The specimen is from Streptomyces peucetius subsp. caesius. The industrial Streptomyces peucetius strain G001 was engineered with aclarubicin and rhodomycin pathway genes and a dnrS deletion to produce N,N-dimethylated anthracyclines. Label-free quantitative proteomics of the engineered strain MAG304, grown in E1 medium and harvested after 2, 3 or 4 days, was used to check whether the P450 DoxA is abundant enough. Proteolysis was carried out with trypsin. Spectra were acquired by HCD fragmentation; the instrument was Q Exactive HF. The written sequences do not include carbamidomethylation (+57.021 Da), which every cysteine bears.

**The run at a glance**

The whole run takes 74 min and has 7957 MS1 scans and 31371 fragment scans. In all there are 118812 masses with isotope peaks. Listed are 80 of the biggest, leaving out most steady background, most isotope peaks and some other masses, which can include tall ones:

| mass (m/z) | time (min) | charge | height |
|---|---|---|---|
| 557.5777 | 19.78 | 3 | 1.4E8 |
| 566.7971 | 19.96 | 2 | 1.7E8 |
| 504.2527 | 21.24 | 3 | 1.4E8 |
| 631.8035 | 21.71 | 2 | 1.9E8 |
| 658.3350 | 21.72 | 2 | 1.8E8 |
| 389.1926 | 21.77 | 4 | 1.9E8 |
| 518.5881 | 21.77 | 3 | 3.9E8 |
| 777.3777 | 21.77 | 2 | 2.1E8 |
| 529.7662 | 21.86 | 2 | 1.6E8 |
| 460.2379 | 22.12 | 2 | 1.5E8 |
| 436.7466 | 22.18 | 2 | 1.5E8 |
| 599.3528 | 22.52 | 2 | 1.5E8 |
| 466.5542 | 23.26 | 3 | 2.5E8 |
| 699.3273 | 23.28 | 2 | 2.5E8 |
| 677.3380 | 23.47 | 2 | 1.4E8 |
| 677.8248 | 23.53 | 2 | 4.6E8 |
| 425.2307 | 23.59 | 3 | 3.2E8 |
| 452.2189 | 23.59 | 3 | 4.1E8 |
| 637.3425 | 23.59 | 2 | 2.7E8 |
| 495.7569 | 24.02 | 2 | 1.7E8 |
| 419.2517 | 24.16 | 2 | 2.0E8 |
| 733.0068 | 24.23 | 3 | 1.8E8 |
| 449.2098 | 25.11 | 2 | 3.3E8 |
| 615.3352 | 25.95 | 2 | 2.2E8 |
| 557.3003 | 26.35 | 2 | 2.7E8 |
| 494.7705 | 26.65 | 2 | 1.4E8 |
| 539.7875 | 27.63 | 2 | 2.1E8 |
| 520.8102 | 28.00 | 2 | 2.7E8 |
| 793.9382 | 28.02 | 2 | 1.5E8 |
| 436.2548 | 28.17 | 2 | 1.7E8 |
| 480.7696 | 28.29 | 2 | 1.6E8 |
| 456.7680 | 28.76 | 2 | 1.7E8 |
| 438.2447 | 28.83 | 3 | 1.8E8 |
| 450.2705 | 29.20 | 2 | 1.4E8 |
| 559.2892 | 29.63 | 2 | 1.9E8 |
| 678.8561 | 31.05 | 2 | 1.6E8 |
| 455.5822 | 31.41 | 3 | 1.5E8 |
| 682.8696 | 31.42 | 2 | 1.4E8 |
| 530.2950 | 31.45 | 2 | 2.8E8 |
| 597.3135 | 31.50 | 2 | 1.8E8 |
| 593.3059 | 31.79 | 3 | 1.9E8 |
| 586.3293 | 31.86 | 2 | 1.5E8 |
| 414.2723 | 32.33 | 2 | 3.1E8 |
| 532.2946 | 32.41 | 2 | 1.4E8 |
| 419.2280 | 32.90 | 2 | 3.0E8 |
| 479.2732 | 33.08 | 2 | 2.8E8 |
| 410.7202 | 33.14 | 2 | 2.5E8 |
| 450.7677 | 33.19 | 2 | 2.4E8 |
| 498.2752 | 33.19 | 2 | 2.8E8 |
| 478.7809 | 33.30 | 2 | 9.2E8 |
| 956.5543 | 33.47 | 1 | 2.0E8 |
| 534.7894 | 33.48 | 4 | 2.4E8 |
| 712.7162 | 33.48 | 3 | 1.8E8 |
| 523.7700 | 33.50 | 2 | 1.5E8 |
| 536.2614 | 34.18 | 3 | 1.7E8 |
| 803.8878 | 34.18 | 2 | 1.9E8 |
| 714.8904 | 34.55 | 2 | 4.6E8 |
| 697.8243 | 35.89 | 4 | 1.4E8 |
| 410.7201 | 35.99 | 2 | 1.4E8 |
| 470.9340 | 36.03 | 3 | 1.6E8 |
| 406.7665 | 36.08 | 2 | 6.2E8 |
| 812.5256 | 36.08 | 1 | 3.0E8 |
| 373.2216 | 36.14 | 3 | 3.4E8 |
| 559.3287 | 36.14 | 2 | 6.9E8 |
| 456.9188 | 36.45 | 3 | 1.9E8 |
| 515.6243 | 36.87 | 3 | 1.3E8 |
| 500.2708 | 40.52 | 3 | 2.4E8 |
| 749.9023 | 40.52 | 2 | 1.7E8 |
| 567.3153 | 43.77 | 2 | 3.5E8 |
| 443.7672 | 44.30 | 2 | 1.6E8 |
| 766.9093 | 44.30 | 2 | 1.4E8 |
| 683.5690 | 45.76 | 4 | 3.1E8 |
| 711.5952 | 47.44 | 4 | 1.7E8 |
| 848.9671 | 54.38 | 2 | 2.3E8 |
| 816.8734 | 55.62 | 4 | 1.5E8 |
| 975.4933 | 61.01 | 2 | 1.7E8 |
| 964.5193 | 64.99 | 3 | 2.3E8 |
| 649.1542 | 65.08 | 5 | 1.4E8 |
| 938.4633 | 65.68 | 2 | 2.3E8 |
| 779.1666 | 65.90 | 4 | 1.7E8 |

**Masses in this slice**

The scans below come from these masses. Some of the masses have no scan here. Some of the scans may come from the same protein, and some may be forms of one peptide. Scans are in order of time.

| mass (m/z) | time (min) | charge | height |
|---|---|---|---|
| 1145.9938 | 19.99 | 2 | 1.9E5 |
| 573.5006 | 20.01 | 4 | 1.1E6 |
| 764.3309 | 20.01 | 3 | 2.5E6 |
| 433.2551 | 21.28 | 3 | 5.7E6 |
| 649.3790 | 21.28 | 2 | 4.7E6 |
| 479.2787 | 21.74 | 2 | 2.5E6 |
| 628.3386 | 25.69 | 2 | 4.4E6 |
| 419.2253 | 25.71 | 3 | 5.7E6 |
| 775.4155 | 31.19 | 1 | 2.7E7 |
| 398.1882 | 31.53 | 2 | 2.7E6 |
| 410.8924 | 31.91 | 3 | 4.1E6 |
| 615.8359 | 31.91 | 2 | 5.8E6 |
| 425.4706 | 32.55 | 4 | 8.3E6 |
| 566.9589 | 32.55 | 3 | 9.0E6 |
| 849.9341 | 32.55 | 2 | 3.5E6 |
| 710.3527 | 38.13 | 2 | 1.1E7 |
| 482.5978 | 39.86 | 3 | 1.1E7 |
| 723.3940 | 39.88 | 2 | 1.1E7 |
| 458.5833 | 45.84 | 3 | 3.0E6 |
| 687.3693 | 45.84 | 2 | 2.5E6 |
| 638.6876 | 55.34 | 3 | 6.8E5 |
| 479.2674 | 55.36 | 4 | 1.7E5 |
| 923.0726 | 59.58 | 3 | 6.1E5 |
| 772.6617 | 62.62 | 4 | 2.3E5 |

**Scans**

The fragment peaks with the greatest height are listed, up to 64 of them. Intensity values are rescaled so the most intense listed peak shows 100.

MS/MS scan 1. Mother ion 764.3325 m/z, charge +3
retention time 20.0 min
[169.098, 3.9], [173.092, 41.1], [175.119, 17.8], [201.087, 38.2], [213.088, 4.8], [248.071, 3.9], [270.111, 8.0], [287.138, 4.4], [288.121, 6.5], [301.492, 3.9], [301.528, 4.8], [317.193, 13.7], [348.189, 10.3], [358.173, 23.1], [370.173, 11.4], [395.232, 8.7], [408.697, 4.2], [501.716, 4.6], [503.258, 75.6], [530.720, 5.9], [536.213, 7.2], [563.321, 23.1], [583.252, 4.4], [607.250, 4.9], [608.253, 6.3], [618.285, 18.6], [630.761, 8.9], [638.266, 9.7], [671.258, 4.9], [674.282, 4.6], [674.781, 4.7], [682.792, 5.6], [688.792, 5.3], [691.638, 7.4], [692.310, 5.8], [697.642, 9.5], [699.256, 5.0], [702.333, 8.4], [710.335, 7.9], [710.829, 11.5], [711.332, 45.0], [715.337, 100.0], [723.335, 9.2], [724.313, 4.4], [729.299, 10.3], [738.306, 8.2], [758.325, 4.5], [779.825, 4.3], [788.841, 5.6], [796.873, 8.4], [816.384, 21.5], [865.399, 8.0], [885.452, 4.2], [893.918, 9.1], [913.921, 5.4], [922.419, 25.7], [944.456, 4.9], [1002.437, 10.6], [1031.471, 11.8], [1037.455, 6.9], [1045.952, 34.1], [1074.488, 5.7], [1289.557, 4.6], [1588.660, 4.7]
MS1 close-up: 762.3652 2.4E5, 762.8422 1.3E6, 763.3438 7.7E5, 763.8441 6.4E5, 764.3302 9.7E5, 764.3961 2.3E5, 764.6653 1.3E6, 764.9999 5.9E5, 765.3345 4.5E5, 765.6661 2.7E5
Best hit: AESCGGHFREESQTPDGEAAR
Confidence: confident, 99%
Ions assigned:
- a(2), 173.092
- y(1), 175.119
- b(2), 201.087
- int(PD), 213.088
- int(SC), 248.071
- b(3)-H2O, 270.111
- b(3), 288.121
- y(3), 317.193
- y(7)++, 358.173
- y(8)++, 408.697
- b(9)++, 501.716
- y(5), 503.258
- y(6), 618.285
- b(11)++, 630.761
- a(7), 671.258
- b(12)++, 674.282
- b(12)++ M+1, 674.781
- y(19)+++, 697.642
- b(7), 699.256
- y(7), 715.337
- y(13)++, 723.335
- b(13)-H2O++, 729.299
- b(13)++, 738.306
- parent-H2O+++, 758.325
- b(14)-H2O++, 779.825
- b(14)++, 788.841
- y(14)++, 796.873
- y(8), 816.384
- y(15)++, 865.399
- y(16)++, 893.918
- y(17)-NH3++, 913.921
- y(17)++, 922.419
- y(9), 944.456
- b(9), 1002.437
- y(10), 1031.471
- y(19)-NH3++, 1037.455
- y(19)++, 1045.952
- y(12), 1289.557

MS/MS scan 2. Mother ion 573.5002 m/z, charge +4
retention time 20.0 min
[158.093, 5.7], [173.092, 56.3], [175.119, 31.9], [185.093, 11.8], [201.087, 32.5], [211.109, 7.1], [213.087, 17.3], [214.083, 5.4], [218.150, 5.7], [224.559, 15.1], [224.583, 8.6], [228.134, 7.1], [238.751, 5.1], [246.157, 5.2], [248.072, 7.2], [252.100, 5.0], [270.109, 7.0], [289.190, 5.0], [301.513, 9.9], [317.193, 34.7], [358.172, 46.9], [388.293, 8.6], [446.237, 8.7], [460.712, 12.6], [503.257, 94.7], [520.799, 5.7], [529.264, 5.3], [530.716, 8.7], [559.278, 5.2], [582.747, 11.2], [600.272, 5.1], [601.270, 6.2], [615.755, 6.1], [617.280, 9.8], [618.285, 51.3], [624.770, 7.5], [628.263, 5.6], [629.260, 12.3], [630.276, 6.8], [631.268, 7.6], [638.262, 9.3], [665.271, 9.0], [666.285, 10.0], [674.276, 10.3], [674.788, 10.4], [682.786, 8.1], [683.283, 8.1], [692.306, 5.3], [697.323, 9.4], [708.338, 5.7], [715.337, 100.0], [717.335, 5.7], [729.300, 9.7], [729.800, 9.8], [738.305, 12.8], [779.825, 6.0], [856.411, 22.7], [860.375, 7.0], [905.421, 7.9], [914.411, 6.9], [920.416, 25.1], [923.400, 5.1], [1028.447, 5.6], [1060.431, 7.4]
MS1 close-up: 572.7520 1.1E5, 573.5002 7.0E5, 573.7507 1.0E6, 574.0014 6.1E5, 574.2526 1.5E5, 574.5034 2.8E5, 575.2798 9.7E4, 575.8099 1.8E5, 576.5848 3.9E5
The same neutral mass as scan 1, in a different charge state and at about the same time. The peaks in common include scan 1's b(12)++, b(13)++, y(1), y(3), y(5), y(6), y(7) and y(7)++.
Best hit: AESCGGHFREESQTPDGEAAR
Confidence: confident, 99%
Ions assigned:
- y(1)-NH3, 158.093
- a(2), 173.092
- y(1), 175.119
- int(PD-CO), 185.093
- b(2), 201.087
- int(PD), 213.087
- y(2), 246.157
- int(SC), 248.072
- b(3)-H2O, 270.109
- y(3), 317.193
- y(7)++, 358.172
- y(4), 446.237
- y(5), 503.257
- y(6)-H2O, 600.272
- y(6), 618.285
- b(12)-H2O++, 665.271
- b(12)++, 674.276
- y(7)-H2O, 697.323
- y(7), 715.337
- b(13)-H2O++, 729.300
- b(13)-H2O++ M+1, 729.800
- b(13)++, 738.305
- b(14)-H2O++, 779.825

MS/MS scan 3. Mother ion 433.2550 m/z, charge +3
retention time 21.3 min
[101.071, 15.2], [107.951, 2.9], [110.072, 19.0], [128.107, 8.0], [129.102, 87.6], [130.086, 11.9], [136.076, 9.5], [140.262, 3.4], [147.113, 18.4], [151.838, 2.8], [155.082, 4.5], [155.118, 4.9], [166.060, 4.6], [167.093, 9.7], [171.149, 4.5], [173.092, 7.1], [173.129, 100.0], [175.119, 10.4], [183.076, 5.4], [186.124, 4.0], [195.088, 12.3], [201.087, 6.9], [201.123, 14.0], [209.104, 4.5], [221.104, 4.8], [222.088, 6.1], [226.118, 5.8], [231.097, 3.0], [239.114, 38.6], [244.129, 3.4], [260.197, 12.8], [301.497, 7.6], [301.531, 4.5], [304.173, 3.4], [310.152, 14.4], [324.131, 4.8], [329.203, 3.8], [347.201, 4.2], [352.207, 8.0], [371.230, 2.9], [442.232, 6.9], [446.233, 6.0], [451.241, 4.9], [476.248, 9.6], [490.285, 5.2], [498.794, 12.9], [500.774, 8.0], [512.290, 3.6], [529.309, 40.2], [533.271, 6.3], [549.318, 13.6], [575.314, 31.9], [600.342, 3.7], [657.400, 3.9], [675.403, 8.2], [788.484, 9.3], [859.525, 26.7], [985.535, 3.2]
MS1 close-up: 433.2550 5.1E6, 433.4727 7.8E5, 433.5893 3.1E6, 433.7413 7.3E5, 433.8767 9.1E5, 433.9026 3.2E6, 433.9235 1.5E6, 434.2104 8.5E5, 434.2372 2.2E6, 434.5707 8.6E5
Best hit: TVTHALGKTEIK
Confidence: confident, 99%
Ions assigned:
- immonium H, 110.072
- y(1)-H2O, 129.102
- y(1)-NH3, 130.086
- y(1), 147.113
- a(2), 173.129
- b(2), 201.123
- y(2), 260.197
- int(THA), 310.152
- y(6)-H2O++, 329.203
- y(3)-H2O, 371.230
- y(4), 490.285
- y(9)++, 498.794
- y(10)++, 549.318
- y(6)-H2O, 657.400
- y(6), 675.403
- y(7), 788.484
- y(8), 859.525

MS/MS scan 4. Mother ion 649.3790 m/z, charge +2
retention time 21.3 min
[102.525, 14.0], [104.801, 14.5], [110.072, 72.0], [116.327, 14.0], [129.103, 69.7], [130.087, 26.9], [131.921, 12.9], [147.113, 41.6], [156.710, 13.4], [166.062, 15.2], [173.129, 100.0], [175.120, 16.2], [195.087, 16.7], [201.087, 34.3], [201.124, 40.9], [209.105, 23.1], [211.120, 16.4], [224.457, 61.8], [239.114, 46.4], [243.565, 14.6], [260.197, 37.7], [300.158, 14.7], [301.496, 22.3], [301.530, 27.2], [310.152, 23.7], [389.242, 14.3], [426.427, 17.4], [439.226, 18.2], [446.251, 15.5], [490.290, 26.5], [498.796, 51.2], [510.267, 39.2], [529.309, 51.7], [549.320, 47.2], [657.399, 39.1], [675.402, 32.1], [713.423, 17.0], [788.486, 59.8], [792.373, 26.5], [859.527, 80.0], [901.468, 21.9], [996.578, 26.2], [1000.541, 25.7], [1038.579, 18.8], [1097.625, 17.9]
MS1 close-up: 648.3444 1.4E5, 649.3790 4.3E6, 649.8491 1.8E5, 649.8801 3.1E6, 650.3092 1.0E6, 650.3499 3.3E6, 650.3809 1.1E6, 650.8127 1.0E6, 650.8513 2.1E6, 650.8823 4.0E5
The same neutral mass as scan 3, at another charge and at about the same time. The peaks in common include scan 3's y(1), y(2), y(4), y(6), y(7), y(8), y(9)++ and y(10)++.
Best hit: TVTHALGKTEIK
Confidence: confident, 99%
Ions assigned:
- immonium H, 110.072
- y(1)-H2O, 129.103
- y(1)-NH3, 130.087
- y(1), 147.113
- a(2), 173.129
- b(2), 201.124
- int(HA), 209.105
- int(TH-CO), 211.120
- int(TH), 239.114
- y(2), 260.197
- int(THA), 310.152
- y(3), 389.242
- b(4), 439.226
- b(9)-H2O++, 446.251
- y(4), 490.290
- y(9)++, 498.796
- b(5), 510.267
- y(10)++, 549.320
- y(6)-H2O, 657.399
- y(6), 675.402
- y(7), 788.486
- y(8), 859.527
- y(9), 996.578
- y(10), 1097.625

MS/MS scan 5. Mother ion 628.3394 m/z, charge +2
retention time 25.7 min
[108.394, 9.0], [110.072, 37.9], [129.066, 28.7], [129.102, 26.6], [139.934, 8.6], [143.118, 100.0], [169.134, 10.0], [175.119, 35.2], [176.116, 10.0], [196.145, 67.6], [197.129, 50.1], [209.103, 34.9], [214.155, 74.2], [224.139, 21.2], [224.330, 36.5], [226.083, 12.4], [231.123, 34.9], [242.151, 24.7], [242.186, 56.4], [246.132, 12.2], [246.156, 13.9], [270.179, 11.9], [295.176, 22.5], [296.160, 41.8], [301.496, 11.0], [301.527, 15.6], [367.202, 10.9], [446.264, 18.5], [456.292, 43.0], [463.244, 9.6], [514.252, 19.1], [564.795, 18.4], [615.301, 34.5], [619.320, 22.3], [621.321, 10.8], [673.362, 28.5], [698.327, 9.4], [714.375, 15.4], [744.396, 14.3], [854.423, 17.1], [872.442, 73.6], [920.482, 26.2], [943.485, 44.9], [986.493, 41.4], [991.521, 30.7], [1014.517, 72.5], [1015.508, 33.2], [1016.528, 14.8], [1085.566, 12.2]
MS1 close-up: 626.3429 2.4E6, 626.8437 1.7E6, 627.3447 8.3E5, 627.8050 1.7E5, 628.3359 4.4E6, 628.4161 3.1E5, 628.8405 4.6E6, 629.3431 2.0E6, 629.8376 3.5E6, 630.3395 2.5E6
Best hit: QIAAGTVTMHAR
Confidence: fairly confident, 90%
Ions assigned:
- immonium H, 110.072
- int(AG), 129.066
- y(1), 175.119
- int(HA), 209.103
- a(2), 214.155
- b(2)-H2O, 224.139
- b(2), 242.151
- y(2), 246.156
- b(3)-H2O, 295.176
- b(3)-NH3, 296.160
- b(4)-NH3, 367.202
- y(4), 514.252
- y(5), 615.301
- y(6), 714.375
- y(8), 872.442
- y(9), 943.485
- y(10), 1014.517

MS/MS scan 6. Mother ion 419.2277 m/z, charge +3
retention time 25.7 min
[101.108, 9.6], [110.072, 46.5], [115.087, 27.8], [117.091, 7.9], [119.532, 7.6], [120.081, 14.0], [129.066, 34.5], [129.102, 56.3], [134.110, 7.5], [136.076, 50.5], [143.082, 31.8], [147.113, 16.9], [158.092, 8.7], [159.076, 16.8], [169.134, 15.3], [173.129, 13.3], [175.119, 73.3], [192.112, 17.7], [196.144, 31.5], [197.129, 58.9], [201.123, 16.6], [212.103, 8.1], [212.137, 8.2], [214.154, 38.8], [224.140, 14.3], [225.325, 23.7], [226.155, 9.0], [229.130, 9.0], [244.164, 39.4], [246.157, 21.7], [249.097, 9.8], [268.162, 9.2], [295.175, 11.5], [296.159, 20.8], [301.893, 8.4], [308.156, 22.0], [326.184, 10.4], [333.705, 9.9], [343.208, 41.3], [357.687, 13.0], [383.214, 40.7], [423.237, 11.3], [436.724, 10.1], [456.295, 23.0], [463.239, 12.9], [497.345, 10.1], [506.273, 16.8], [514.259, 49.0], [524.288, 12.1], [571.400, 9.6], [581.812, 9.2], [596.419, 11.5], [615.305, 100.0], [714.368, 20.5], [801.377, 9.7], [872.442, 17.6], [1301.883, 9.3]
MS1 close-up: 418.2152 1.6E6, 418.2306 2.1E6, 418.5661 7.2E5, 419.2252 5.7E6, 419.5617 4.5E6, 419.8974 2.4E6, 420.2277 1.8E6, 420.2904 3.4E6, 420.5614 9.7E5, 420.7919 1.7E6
Same neutral mass as scan 5, at another charge and at about the same time. Recurring here: scan 5's y(1), y(2), y(4), y(5), y(6) and y(8).
Best hit: QIAAGTVTMHAR
Confidence: fairly confident, 90%
Ions assigned:
- immonium H, 110.072
- int(AA-CO), 115.087
- int(AG), 129.066
- int(AA), 143.082
- y(1)-NH3, 158.092
- int(GT), 159.076
- int(TV-CO), 173.129
- y(1), 175.119
- y(3)++, 192.112
- int(TV), 201.123
- a(2), 214.154
- b(2)-H2O, 224.140
- y(2)-NH3, 229.130
- y(2), 246.157
- b(3)-H2O, 295.175
- b(3)-NH3, 296.159
- y(5)++, 308.156
- y(6)++, 357.687
- y(3), 383.214
- b(5)-H2O, 423.237
- y(8)++, 436.724
- y(9)-H2O++, 463.239
- y(4), 514.259
- b(6)-H2O, 524.288
- y(5), 615.305
- y(6), 714.368
- y(8), 872.442

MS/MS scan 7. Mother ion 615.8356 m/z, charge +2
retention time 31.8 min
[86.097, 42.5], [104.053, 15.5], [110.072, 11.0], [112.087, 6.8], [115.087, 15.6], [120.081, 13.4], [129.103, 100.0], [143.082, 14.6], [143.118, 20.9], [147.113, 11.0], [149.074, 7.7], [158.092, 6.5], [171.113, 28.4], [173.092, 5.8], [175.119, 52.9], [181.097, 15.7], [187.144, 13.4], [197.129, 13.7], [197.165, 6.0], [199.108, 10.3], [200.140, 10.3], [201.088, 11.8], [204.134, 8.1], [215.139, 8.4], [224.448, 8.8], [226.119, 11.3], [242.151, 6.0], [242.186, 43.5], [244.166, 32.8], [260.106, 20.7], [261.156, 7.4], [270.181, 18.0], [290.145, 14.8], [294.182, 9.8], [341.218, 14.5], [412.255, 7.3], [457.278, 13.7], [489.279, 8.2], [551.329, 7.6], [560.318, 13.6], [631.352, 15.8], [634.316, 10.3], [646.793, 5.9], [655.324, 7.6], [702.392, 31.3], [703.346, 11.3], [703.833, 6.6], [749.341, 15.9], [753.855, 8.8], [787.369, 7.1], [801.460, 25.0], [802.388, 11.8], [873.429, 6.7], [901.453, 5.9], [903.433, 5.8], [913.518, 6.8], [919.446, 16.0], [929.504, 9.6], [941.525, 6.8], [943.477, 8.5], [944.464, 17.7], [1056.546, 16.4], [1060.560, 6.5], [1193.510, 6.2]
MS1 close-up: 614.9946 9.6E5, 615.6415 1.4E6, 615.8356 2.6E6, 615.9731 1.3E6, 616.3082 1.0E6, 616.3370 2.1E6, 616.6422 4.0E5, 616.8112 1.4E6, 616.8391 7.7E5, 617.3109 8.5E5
Best hit: AVMQVAAAGTGVR
Confidence: confident, 99%
Ions assigned:
- immonium M, 104.053
- immonium R-NH3, 112.087
- a(2), 143.118
- y(1)-NH3, 158.092
- b(2), 171.113
- y(1), 175.119
- int(VAA), 242.151
- y(5), 489.279
- y(6), 560.318
- y(7), 631.352
- y(8), 702.392
- y(9), 801.460
- b(12), 1056.546
- y(11), 1060.560

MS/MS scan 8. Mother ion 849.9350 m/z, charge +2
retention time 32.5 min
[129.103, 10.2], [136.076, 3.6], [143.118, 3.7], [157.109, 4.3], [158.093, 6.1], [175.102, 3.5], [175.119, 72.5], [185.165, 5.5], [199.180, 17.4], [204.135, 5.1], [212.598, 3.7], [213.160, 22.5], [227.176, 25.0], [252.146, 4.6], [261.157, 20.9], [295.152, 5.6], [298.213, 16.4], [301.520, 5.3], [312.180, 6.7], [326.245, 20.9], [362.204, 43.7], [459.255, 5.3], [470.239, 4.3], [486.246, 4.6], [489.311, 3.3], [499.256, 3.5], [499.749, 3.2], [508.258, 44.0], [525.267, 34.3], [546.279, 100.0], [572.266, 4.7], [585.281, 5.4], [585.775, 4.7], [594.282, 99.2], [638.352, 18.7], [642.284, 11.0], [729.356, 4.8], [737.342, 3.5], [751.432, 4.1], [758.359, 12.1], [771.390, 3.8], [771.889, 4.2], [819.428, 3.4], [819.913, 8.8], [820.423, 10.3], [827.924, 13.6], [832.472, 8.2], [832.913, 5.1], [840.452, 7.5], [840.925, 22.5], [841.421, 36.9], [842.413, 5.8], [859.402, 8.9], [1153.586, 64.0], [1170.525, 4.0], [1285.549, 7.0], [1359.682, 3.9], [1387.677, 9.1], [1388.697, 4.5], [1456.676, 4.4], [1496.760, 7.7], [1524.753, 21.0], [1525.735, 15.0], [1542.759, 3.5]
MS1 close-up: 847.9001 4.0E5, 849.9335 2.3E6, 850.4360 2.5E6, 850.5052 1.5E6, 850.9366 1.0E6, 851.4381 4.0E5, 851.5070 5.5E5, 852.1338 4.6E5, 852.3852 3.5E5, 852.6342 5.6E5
Best hit: LLAVDGDRTPDSFHR
Confidence: confident, 99%
Ions assigned:
- y(1)-H2O, 157.109
- y(1)-NH3, 158.093
- y(1), 175.119
- a(2), 199.180
- b(2), 227.176
- y(2)-NH3, 295.152
- b(3), 298.213
- y(2), 312.180
- int(DRTP), 470.239
- y(8)-H2O++, 499.256
- y(8)-NH3++, 499.749
- y(8)++, 508.258
- y(4), 546.279
- y(10)-H2O++, 585.281
- y(10)-NH3++, 585.775
- y(10)++, 594.282
- y(6), 758.359
- b(8), 840.452
- parent-H2O++, 840.925
- parent-NH3++, 841.421
- y(7), 859.402
- b(11), 1153.586
- y(10)-NH3, 1170.525
- y(11)-NH3, 1285.549
- b(13), 1387.677
- a(14), 1496.760
- b(14), 1524.753

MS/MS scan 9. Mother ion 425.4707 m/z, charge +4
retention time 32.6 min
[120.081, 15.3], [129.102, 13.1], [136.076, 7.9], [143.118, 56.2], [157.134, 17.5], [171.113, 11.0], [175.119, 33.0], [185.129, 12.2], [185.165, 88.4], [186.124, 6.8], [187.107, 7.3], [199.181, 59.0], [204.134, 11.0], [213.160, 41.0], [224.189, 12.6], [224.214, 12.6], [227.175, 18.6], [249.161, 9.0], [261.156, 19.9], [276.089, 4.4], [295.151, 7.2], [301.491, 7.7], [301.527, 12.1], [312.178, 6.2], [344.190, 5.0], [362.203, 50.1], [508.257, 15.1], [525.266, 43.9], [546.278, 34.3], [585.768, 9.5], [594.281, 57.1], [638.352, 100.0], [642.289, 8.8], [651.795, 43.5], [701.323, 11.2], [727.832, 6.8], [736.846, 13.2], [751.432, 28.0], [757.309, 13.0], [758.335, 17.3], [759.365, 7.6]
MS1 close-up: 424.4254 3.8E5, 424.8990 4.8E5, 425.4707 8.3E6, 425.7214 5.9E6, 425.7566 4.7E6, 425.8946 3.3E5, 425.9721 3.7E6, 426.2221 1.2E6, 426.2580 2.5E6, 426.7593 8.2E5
The same neutral mass as scan 8, at another charge and at about the same time. The peaks in common include scan 8's b(2), y(1), y(2), y(4), y(8)++ and y(10)++.
Best hit: LLAVDGDRTPDSFHR
Confidence: confident, 99%
Ions assigned:
- immonium F, 120.081
- y(1), 175.119
- a(2), 199.181
- b(2), 227.175
- y(2)-NH3, 295.151
- y(2), 312.178
- y(8)++, 508.257
- y(4), 546.278
- y(10)-NH3++, 585.768
- y(10)++, 594.281
- y(11)++, 651.795
- y(12)++, 701.323
- y(13)++, 736.846

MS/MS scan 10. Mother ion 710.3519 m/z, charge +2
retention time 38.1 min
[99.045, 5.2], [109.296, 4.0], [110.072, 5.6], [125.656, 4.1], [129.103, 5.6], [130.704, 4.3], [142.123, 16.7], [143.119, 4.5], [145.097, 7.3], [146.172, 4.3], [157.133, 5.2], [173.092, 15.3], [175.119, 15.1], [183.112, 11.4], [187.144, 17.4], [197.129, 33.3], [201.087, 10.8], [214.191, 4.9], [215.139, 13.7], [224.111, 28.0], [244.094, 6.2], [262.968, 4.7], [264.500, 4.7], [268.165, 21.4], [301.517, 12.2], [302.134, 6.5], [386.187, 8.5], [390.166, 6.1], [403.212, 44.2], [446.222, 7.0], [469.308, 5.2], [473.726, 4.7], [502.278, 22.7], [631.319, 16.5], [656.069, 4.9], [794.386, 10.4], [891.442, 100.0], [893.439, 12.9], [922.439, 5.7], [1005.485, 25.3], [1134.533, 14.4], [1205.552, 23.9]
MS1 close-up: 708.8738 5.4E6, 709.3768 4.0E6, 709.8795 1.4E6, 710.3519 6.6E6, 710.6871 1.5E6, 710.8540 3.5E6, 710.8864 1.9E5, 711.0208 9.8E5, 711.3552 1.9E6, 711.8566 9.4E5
Best hit: ITAENPYEVPMR
Confidence: confident, 99%
Ions assigned:
- int(TA-CO), 145.097
- int(TA), 173.092
- y(1), 175.119
- a(2), 187.144
- b(2)-H2O, 197.129
- int(AE), 201.087
- b(2), 215.139
- int(EN), 244.094
- b(3)-H2O, 268.165
- int(TAE), 302.134
- y(3)-NH3, 386.187
- int(PYE), 390.166
- y(3), 403.212
- y(7)++, 446.222
- y(4), 502.278
- y(5), 631.319
- y(6), 794.386
- y(7), 891.442
- y(8), 1005.485
- y(9), 1134.533
- y(10), 1205.552

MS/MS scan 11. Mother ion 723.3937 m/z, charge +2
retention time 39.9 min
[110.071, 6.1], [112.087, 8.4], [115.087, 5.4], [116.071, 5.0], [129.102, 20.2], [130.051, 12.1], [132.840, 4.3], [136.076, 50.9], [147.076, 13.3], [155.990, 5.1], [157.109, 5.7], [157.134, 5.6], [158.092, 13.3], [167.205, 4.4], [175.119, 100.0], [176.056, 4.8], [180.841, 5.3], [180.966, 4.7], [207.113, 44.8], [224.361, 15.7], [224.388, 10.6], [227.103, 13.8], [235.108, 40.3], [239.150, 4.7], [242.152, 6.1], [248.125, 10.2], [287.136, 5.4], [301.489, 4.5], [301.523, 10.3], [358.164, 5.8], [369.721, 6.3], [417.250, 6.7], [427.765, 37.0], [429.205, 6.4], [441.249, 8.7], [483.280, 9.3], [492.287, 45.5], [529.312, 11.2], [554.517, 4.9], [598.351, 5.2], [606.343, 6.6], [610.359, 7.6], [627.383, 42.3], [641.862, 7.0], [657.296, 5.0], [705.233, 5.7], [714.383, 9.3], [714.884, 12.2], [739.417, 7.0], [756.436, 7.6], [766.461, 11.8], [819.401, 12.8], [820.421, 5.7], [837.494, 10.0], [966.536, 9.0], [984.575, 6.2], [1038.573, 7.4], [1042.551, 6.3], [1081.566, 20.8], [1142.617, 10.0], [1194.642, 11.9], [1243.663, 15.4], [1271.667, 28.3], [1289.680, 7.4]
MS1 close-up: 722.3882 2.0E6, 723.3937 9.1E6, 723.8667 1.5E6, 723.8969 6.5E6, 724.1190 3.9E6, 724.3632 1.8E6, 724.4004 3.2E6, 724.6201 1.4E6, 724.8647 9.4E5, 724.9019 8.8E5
Best hit: YALDEARPILER
Confidence: confident, 99%
Ions assigned:
- immonium R-NH3, 112.087
- immonium Y, 136.076
- y(1)-H2O, 157.109
- y(1)-NH3, 158.092
- y(1), 175.119
- a(2), 207.113
- b(2), 235.108
- y(2)-NH3, 287.136
- int(LDE), 358.164
- y(3), 417.250
- y(7)++, 427.765
- y(8)-H2O++, 483.280
- y(8)++, 492.287
- y(10)++, 606.343
- y(5)-NH3, 610.359
- y(5), 627.383
- y(11)++, 641.862
- parent-H2O++, 714.383
- parent-NH3++, 714.884
- y(6)-NH3, 766.461
- b(7), 819.401
- y(7)-NH3, 837.494
- y(8)-NH3, 966.536
- y(9)-NH3, 1081.566
- b(10), 1142.617
- y(10)-NH3, 1194.642
- b(11), 1271.667

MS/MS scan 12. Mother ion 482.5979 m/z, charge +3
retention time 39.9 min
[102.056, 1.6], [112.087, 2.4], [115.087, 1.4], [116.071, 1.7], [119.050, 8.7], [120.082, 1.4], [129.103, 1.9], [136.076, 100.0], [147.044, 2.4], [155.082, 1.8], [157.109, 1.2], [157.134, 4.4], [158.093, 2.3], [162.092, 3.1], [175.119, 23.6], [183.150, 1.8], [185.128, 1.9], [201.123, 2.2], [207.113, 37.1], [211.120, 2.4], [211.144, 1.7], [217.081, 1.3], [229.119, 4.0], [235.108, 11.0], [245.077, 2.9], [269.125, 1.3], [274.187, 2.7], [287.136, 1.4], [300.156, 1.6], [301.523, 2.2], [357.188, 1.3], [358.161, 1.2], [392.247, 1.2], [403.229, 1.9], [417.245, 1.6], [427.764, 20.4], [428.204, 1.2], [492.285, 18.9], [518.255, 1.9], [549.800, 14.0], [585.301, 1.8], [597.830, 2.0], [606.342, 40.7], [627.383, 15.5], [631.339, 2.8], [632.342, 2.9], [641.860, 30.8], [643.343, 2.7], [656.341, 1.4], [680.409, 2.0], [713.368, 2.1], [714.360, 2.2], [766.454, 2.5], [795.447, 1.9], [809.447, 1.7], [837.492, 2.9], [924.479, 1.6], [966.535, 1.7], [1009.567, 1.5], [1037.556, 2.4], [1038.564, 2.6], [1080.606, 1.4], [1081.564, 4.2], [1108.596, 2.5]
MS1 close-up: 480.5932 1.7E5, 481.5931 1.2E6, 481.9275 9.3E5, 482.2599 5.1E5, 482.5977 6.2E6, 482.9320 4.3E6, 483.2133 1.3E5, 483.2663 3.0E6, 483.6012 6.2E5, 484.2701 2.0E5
The same neutral mass as scan 11, in a different charge state and at about the same time. Recurring here: that scan's b(2), y(1), y(3), y(5), y(7)++, y(8)++, y(10)++ and y(11)++.
Best hit: YALDEARPILER
Confidence: confident, 99%
Ions assigned:
- immonium E, 102.056
- immonium R-NH3, 112.087
- immonium Y, 136.076
- y(1)-H2O, 157.109
- int(AL-CO), 157.134
- y(1)-NH3, 158.093
- y(1), 175.119
- int(PI-CO), 183.150
- int(AL), 185.128
- int(LD-CO), 201.123
- a(2), 207.113
- int(PI), 211.144
- int(DE-CO), 217.081
- int(LD), 229.119
- b(2), 235.108
- int(DE), 245.077
- y(2)-NH3, 287.136
- int(ALD), 300.156
- int(EAR), 357.188
- int(LDE), 358.161
- y(6)++, 392.247
- y(3), 417.245
- y(7)++, 427.764
- y(8)++, 492.285
- y(9)++, 549.800
- y(10)-NH3++, 597.830
- y(10)++, 606.342
- y(5), 627.383
- y(11)++, 641.860
- y(6)-NH3, 766.454
- y(7)-NH3, 837.492
- y(8)-NH3, 966.535
- y(9)-NH3, 1081.564

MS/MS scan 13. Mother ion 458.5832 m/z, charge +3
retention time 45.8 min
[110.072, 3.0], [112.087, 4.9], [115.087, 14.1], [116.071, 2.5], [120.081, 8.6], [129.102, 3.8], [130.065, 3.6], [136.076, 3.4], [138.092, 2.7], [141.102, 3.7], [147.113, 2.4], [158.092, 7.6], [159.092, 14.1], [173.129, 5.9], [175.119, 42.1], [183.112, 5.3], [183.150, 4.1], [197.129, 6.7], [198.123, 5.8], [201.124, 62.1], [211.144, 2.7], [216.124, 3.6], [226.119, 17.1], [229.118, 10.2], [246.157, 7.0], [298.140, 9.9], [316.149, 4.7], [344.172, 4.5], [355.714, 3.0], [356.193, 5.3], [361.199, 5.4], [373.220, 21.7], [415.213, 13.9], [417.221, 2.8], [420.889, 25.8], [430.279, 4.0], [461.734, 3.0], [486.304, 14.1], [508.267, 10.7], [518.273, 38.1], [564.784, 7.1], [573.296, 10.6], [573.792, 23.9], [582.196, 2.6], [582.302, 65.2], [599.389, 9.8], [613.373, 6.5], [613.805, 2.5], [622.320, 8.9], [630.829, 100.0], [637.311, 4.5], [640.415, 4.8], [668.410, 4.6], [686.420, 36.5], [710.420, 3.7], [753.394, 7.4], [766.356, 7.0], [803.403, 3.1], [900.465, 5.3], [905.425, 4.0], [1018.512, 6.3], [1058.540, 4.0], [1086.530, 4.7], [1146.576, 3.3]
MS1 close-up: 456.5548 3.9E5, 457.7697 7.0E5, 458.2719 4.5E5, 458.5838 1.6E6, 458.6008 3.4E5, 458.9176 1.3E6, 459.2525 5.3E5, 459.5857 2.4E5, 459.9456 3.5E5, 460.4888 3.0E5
Best hit: IPQIREEFWR
Confidence: confident, 99%
Ions assigned:
- immonium R-NH3, 112.087
- immonium F, 120.081
- y(1)-NH3, 158.092
- immonium W, 159.092
- y(1), 175.119
- a(2), 183.150
- int(PQ-CO), 198.123
- b(2), 211.144
- int(PQ), 226.119
- y(2)-NH3, 344.172
- y(2), 361.199
- y(9)+++, 420.889
- y(6)++, 461.734
- y(3), 508.267
- y(7)++, 518.273
- y(8)-H2O++, 573.296
- y(8)-NH3++, 573.792
- y(8)++, 582.302
- y(9)-NH3++, 622.320
- y(9)++, 630.829
- y(4), 637.311
- int(PQIREE), 753.394
- y(5), 766.356
- y(6)-NH3, 905.425
- y(7)-NH3, 1018.512
- y(8)-NH3, 1146.576
Probably mixed in: DLSLLPTR, charge 2, m/z 457.77; its peaks: b(2) 229.118, b(3) 316.149, y(3) 373.220, y(4) 486.304, y(5) 599.389, y(6) 686.420

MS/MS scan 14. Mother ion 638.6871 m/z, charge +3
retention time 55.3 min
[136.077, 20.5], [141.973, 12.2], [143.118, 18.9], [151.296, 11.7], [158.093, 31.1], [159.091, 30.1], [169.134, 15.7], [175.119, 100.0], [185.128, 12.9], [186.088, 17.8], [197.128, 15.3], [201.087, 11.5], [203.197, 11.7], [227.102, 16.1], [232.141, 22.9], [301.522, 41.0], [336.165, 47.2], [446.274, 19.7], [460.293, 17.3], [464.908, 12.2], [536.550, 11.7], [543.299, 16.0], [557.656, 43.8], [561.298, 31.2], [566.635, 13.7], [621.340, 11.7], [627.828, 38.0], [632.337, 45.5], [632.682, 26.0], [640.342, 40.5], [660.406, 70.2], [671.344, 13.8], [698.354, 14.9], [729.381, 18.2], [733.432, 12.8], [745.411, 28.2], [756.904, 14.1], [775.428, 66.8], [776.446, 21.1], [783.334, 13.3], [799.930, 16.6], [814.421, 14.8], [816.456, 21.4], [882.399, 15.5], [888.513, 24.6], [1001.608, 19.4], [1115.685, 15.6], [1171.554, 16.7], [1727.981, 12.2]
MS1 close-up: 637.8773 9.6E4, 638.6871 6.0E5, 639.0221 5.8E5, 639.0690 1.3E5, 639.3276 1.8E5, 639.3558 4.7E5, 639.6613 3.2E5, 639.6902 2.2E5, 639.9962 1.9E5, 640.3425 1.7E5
Best hit: QDRRDELLLDSITALR
Confidence: confident, 99%
Ions assigned:
- y(1)-NH3, 158.093
- y(1), 175.119
- int(AL), 185.128
- b(5)++, 336.165
- y(4), 460.293
- y(14)+++, 557.656
- b(9)-H2O++, 561.298
- b(10)++, 627.828
- parent-H2O+++, 632.682
- y(6), 660.406
- b(11)++, 671.344
- y(7), 775.428
- b(6)-NH3, 783.334
- y(8), 888.513
- y(9), 1001.608

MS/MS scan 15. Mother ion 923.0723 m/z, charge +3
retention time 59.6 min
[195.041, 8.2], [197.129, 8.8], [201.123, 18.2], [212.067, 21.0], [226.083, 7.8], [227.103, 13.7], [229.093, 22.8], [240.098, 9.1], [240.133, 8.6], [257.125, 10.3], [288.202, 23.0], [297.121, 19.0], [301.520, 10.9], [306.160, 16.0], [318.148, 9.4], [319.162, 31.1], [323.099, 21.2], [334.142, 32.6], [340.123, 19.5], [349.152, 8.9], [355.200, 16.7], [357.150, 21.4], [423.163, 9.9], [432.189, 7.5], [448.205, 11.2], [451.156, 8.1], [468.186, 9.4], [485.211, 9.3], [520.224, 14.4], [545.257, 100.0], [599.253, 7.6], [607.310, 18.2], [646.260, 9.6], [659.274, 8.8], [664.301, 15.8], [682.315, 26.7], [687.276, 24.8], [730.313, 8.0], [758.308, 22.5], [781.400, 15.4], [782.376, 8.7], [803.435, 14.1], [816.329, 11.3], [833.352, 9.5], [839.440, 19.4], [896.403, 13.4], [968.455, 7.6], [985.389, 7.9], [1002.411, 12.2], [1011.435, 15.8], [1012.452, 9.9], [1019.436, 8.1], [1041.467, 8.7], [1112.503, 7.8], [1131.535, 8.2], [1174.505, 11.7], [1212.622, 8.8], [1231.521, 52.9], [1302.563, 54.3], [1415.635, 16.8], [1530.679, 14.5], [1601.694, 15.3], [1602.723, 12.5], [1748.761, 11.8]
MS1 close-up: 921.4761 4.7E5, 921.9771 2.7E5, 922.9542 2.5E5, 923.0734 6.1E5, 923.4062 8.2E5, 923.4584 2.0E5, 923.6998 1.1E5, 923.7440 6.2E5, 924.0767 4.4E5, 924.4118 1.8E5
Best hit: NNQQNSFWFADIAGYDDVHPEKGD
Confidence: confident, 99%
Ions assigned:
- b(2)-NH3, 212.067
- int(PE), 227.103
- b(2), 229.093
- int(QQ), 257.125
- y(3), 319.162
- int(FAD), 334.142
- b(3)-NH3, 340.123
- int(NSF), 349.152
- int(PEK), 355.200
- b(3), 357.150
- y(4), 448.205
- b(4)-NH3, 468.186
- b(4), 485.211
- y(5), 545.257
- b(5), 599.253
- y(6)-H2O, 664.301
- y(6), 682.315
- b(7)-NH3, 816.329
- b(7), 833.352
- y(8), 896.403
- b(8)-NH3, 1002.411
- y(9), 1011.435
- b(8), 1019.436
- y(18)++, 1041.467
- y(10), 1174.505
- y(11), 1231.521
- y(12), 1302.563
- y(13), 1415.635
- y(14), 1530.679
- y(15), 1601.694
- y(16), 1748.761

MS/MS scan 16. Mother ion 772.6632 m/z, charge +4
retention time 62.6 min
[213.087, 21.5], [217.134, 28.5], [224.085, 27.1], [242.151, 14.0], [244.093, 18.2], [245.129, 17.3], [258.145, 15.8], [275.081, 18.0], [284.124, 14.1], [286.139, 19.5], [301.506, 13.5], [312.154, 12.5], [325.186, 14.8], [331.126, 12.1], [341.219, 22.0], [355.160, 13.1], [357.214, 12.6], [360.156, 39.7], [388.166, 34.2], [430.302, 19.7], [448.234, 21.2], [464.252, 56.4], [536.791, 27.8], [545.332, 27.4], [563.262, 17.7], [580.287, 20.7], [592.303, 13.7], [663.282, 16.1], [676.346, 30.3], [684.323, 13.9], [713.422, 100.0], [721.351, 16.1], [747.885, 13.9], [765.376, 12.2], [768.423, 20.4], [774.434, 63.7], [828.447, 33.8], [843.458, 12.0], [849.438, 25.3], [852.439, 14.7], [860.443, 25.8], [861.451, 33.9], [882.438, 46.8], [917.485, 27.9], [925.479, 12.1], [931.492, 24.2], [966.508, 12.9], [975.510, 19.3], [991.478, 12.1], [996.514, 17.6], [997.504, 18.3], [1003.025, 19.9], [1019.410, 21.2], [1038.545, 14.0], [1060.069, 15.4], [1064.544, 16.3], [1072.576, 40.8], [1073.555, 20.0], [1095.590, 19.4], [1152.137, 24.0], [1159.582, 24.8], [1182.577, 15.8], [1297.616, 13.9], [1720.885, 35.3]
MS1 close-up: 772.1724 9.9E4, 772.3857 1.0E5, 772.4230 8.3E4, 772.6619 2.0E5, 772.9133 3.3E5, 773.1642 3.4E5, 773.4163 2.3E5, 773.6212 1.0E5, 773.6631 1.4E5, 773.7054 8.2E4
Best hit: GLSDQDAVLALGVKPVGAVDWFKEQPYGK
Confidence: fairly confident, 90%
Ions assigned:
- int(ALG), 242.151
- b(3), 258.145
- int(DAV), 286.139
- int(PVGA), 325.186
- int(SDQ), 331.126
- int(ALGV), 341.219
- b(4)-H2O, 355.160
- y(4), 464.252
- y(5), 592.303
- y(6), 721.351
- y(7), 849.438
- y(15)-NH3++, 852.439
- b(9)-NH3, 882.438
- y(8), 996.514
- y(18)++, 1003.025
- y(9), 1182.577
- y(10), 1297.616
- y(15), 1720.885

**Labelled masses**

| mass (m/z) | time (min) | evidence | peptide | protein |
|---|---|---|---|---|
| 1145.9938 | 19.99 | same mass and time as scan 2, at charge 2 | AESCGGHFREESQTPDGEAAR | Fumarate reductase/succinate dehydrogenase flavoprotein subunit (A0ABY6IG16) |
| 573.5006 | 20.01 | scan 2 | AESCGGHFREESQTPDGEAAR | Fumarate reductase/succinate dehydrogenase flavoprotein subunit (A0ABY6IG16) |
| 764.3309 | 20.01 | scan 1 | AESCGGHFREESQTPDGEAAR | Fumarate reductase/succinate dehydrogenase flavoprotein subunit (A0ABY6IG16) |
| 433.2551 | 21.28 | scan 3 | TVTHALGKTEIK | - |
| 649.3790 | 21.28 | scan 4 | TVTHALGKTEIK | - |
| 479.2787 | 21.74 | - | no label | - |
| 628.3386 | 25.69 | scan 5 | QIAAGTVTMHAR | Fumarate reductase/succinate dehydrogenase flavoprotein subunit (A0ABY6IG16) |
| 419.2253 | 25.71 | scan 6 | QIAAGTVTMHAR | Fumarate reductase/succinate dehydrogenase flavoprotein subunit (A0ABY6IG16) |
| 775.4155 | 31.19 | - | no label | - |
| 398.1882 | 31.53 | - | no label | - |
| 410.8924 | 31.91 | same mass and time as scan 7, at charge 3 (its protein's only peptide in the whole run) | AVMQVAAAGTGVR | HpcH/HpaI aldolase/citrate lyase family protein (A0ABY6I195) (rests on one peptide) |
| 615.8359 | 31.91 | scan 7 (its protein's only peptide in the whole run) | AVMQVAAAGTGVR | HpcH/HpaI aldolase/citrate lyase family protein (A0ABY6I195) (rests on one peptide) |
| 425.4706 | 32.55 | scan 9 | LLAVDGDRTPDSFHR | Fumarate reductase/succinate dehydrogenase flavoprotein subunit (A0ABY6IG16) |
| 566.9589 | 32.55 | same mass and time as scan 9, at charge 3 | LLAVDGDRTPDSFHR | Fumarate reductase/succinate dehydrogenase flavoprotein subunit (A0ABY6IG16) |
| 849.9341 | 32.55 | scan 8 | LLAVDGDRTPDSFHR | Fumarate reductase/succinate dehydrogenase flavoprotein subunit (A0ABY6IG16) |
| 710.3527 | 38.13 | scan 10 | ITAENPYEVPMR | Fumarate reductase/succinate dehydrogenase flavoprotein subunit (A0ABY6IG16) |
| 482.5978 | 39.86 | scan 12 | YALDEARPILER | - |
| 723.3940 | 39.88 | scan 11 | YALDEARPILER | - |
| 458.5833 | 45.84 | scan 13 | IPQIREEFWR | Fumarate reductase/succinate dehydrogenase flavoprotein subunit (A0ABY6IG16) |
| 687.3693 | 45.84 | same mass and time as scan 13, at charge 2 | IPQIREEFWR | Fumarate reductase/succinate dehydrogenase flavoprotein subunit (A0ABY6IG16) |
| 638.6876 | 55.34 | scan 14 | QDRRDELLLDSITALR | - |
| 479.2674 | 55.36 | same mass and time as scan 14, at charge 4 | QDRRDELLLDSITALR | - |
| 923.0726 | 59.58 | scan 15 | NNQQNSFWFADIAGYDDVHPEKGD | - |
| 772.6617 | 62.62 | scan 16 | GLSDQDAVLALGVKPVGAVDWFKEQPYGK | - |

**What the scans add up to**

- Scans 1, 2, 5, 6, 8, 9, 10 and 13: 5 peptides of Fumarate reductase/succinate dehydrogenase flavoprotein subunit (OGH68_33750, A0ABY6IG16). These scans cover residues 187-198, 394-405, 499-513, 539-548 and 587-607 of its 647 residues.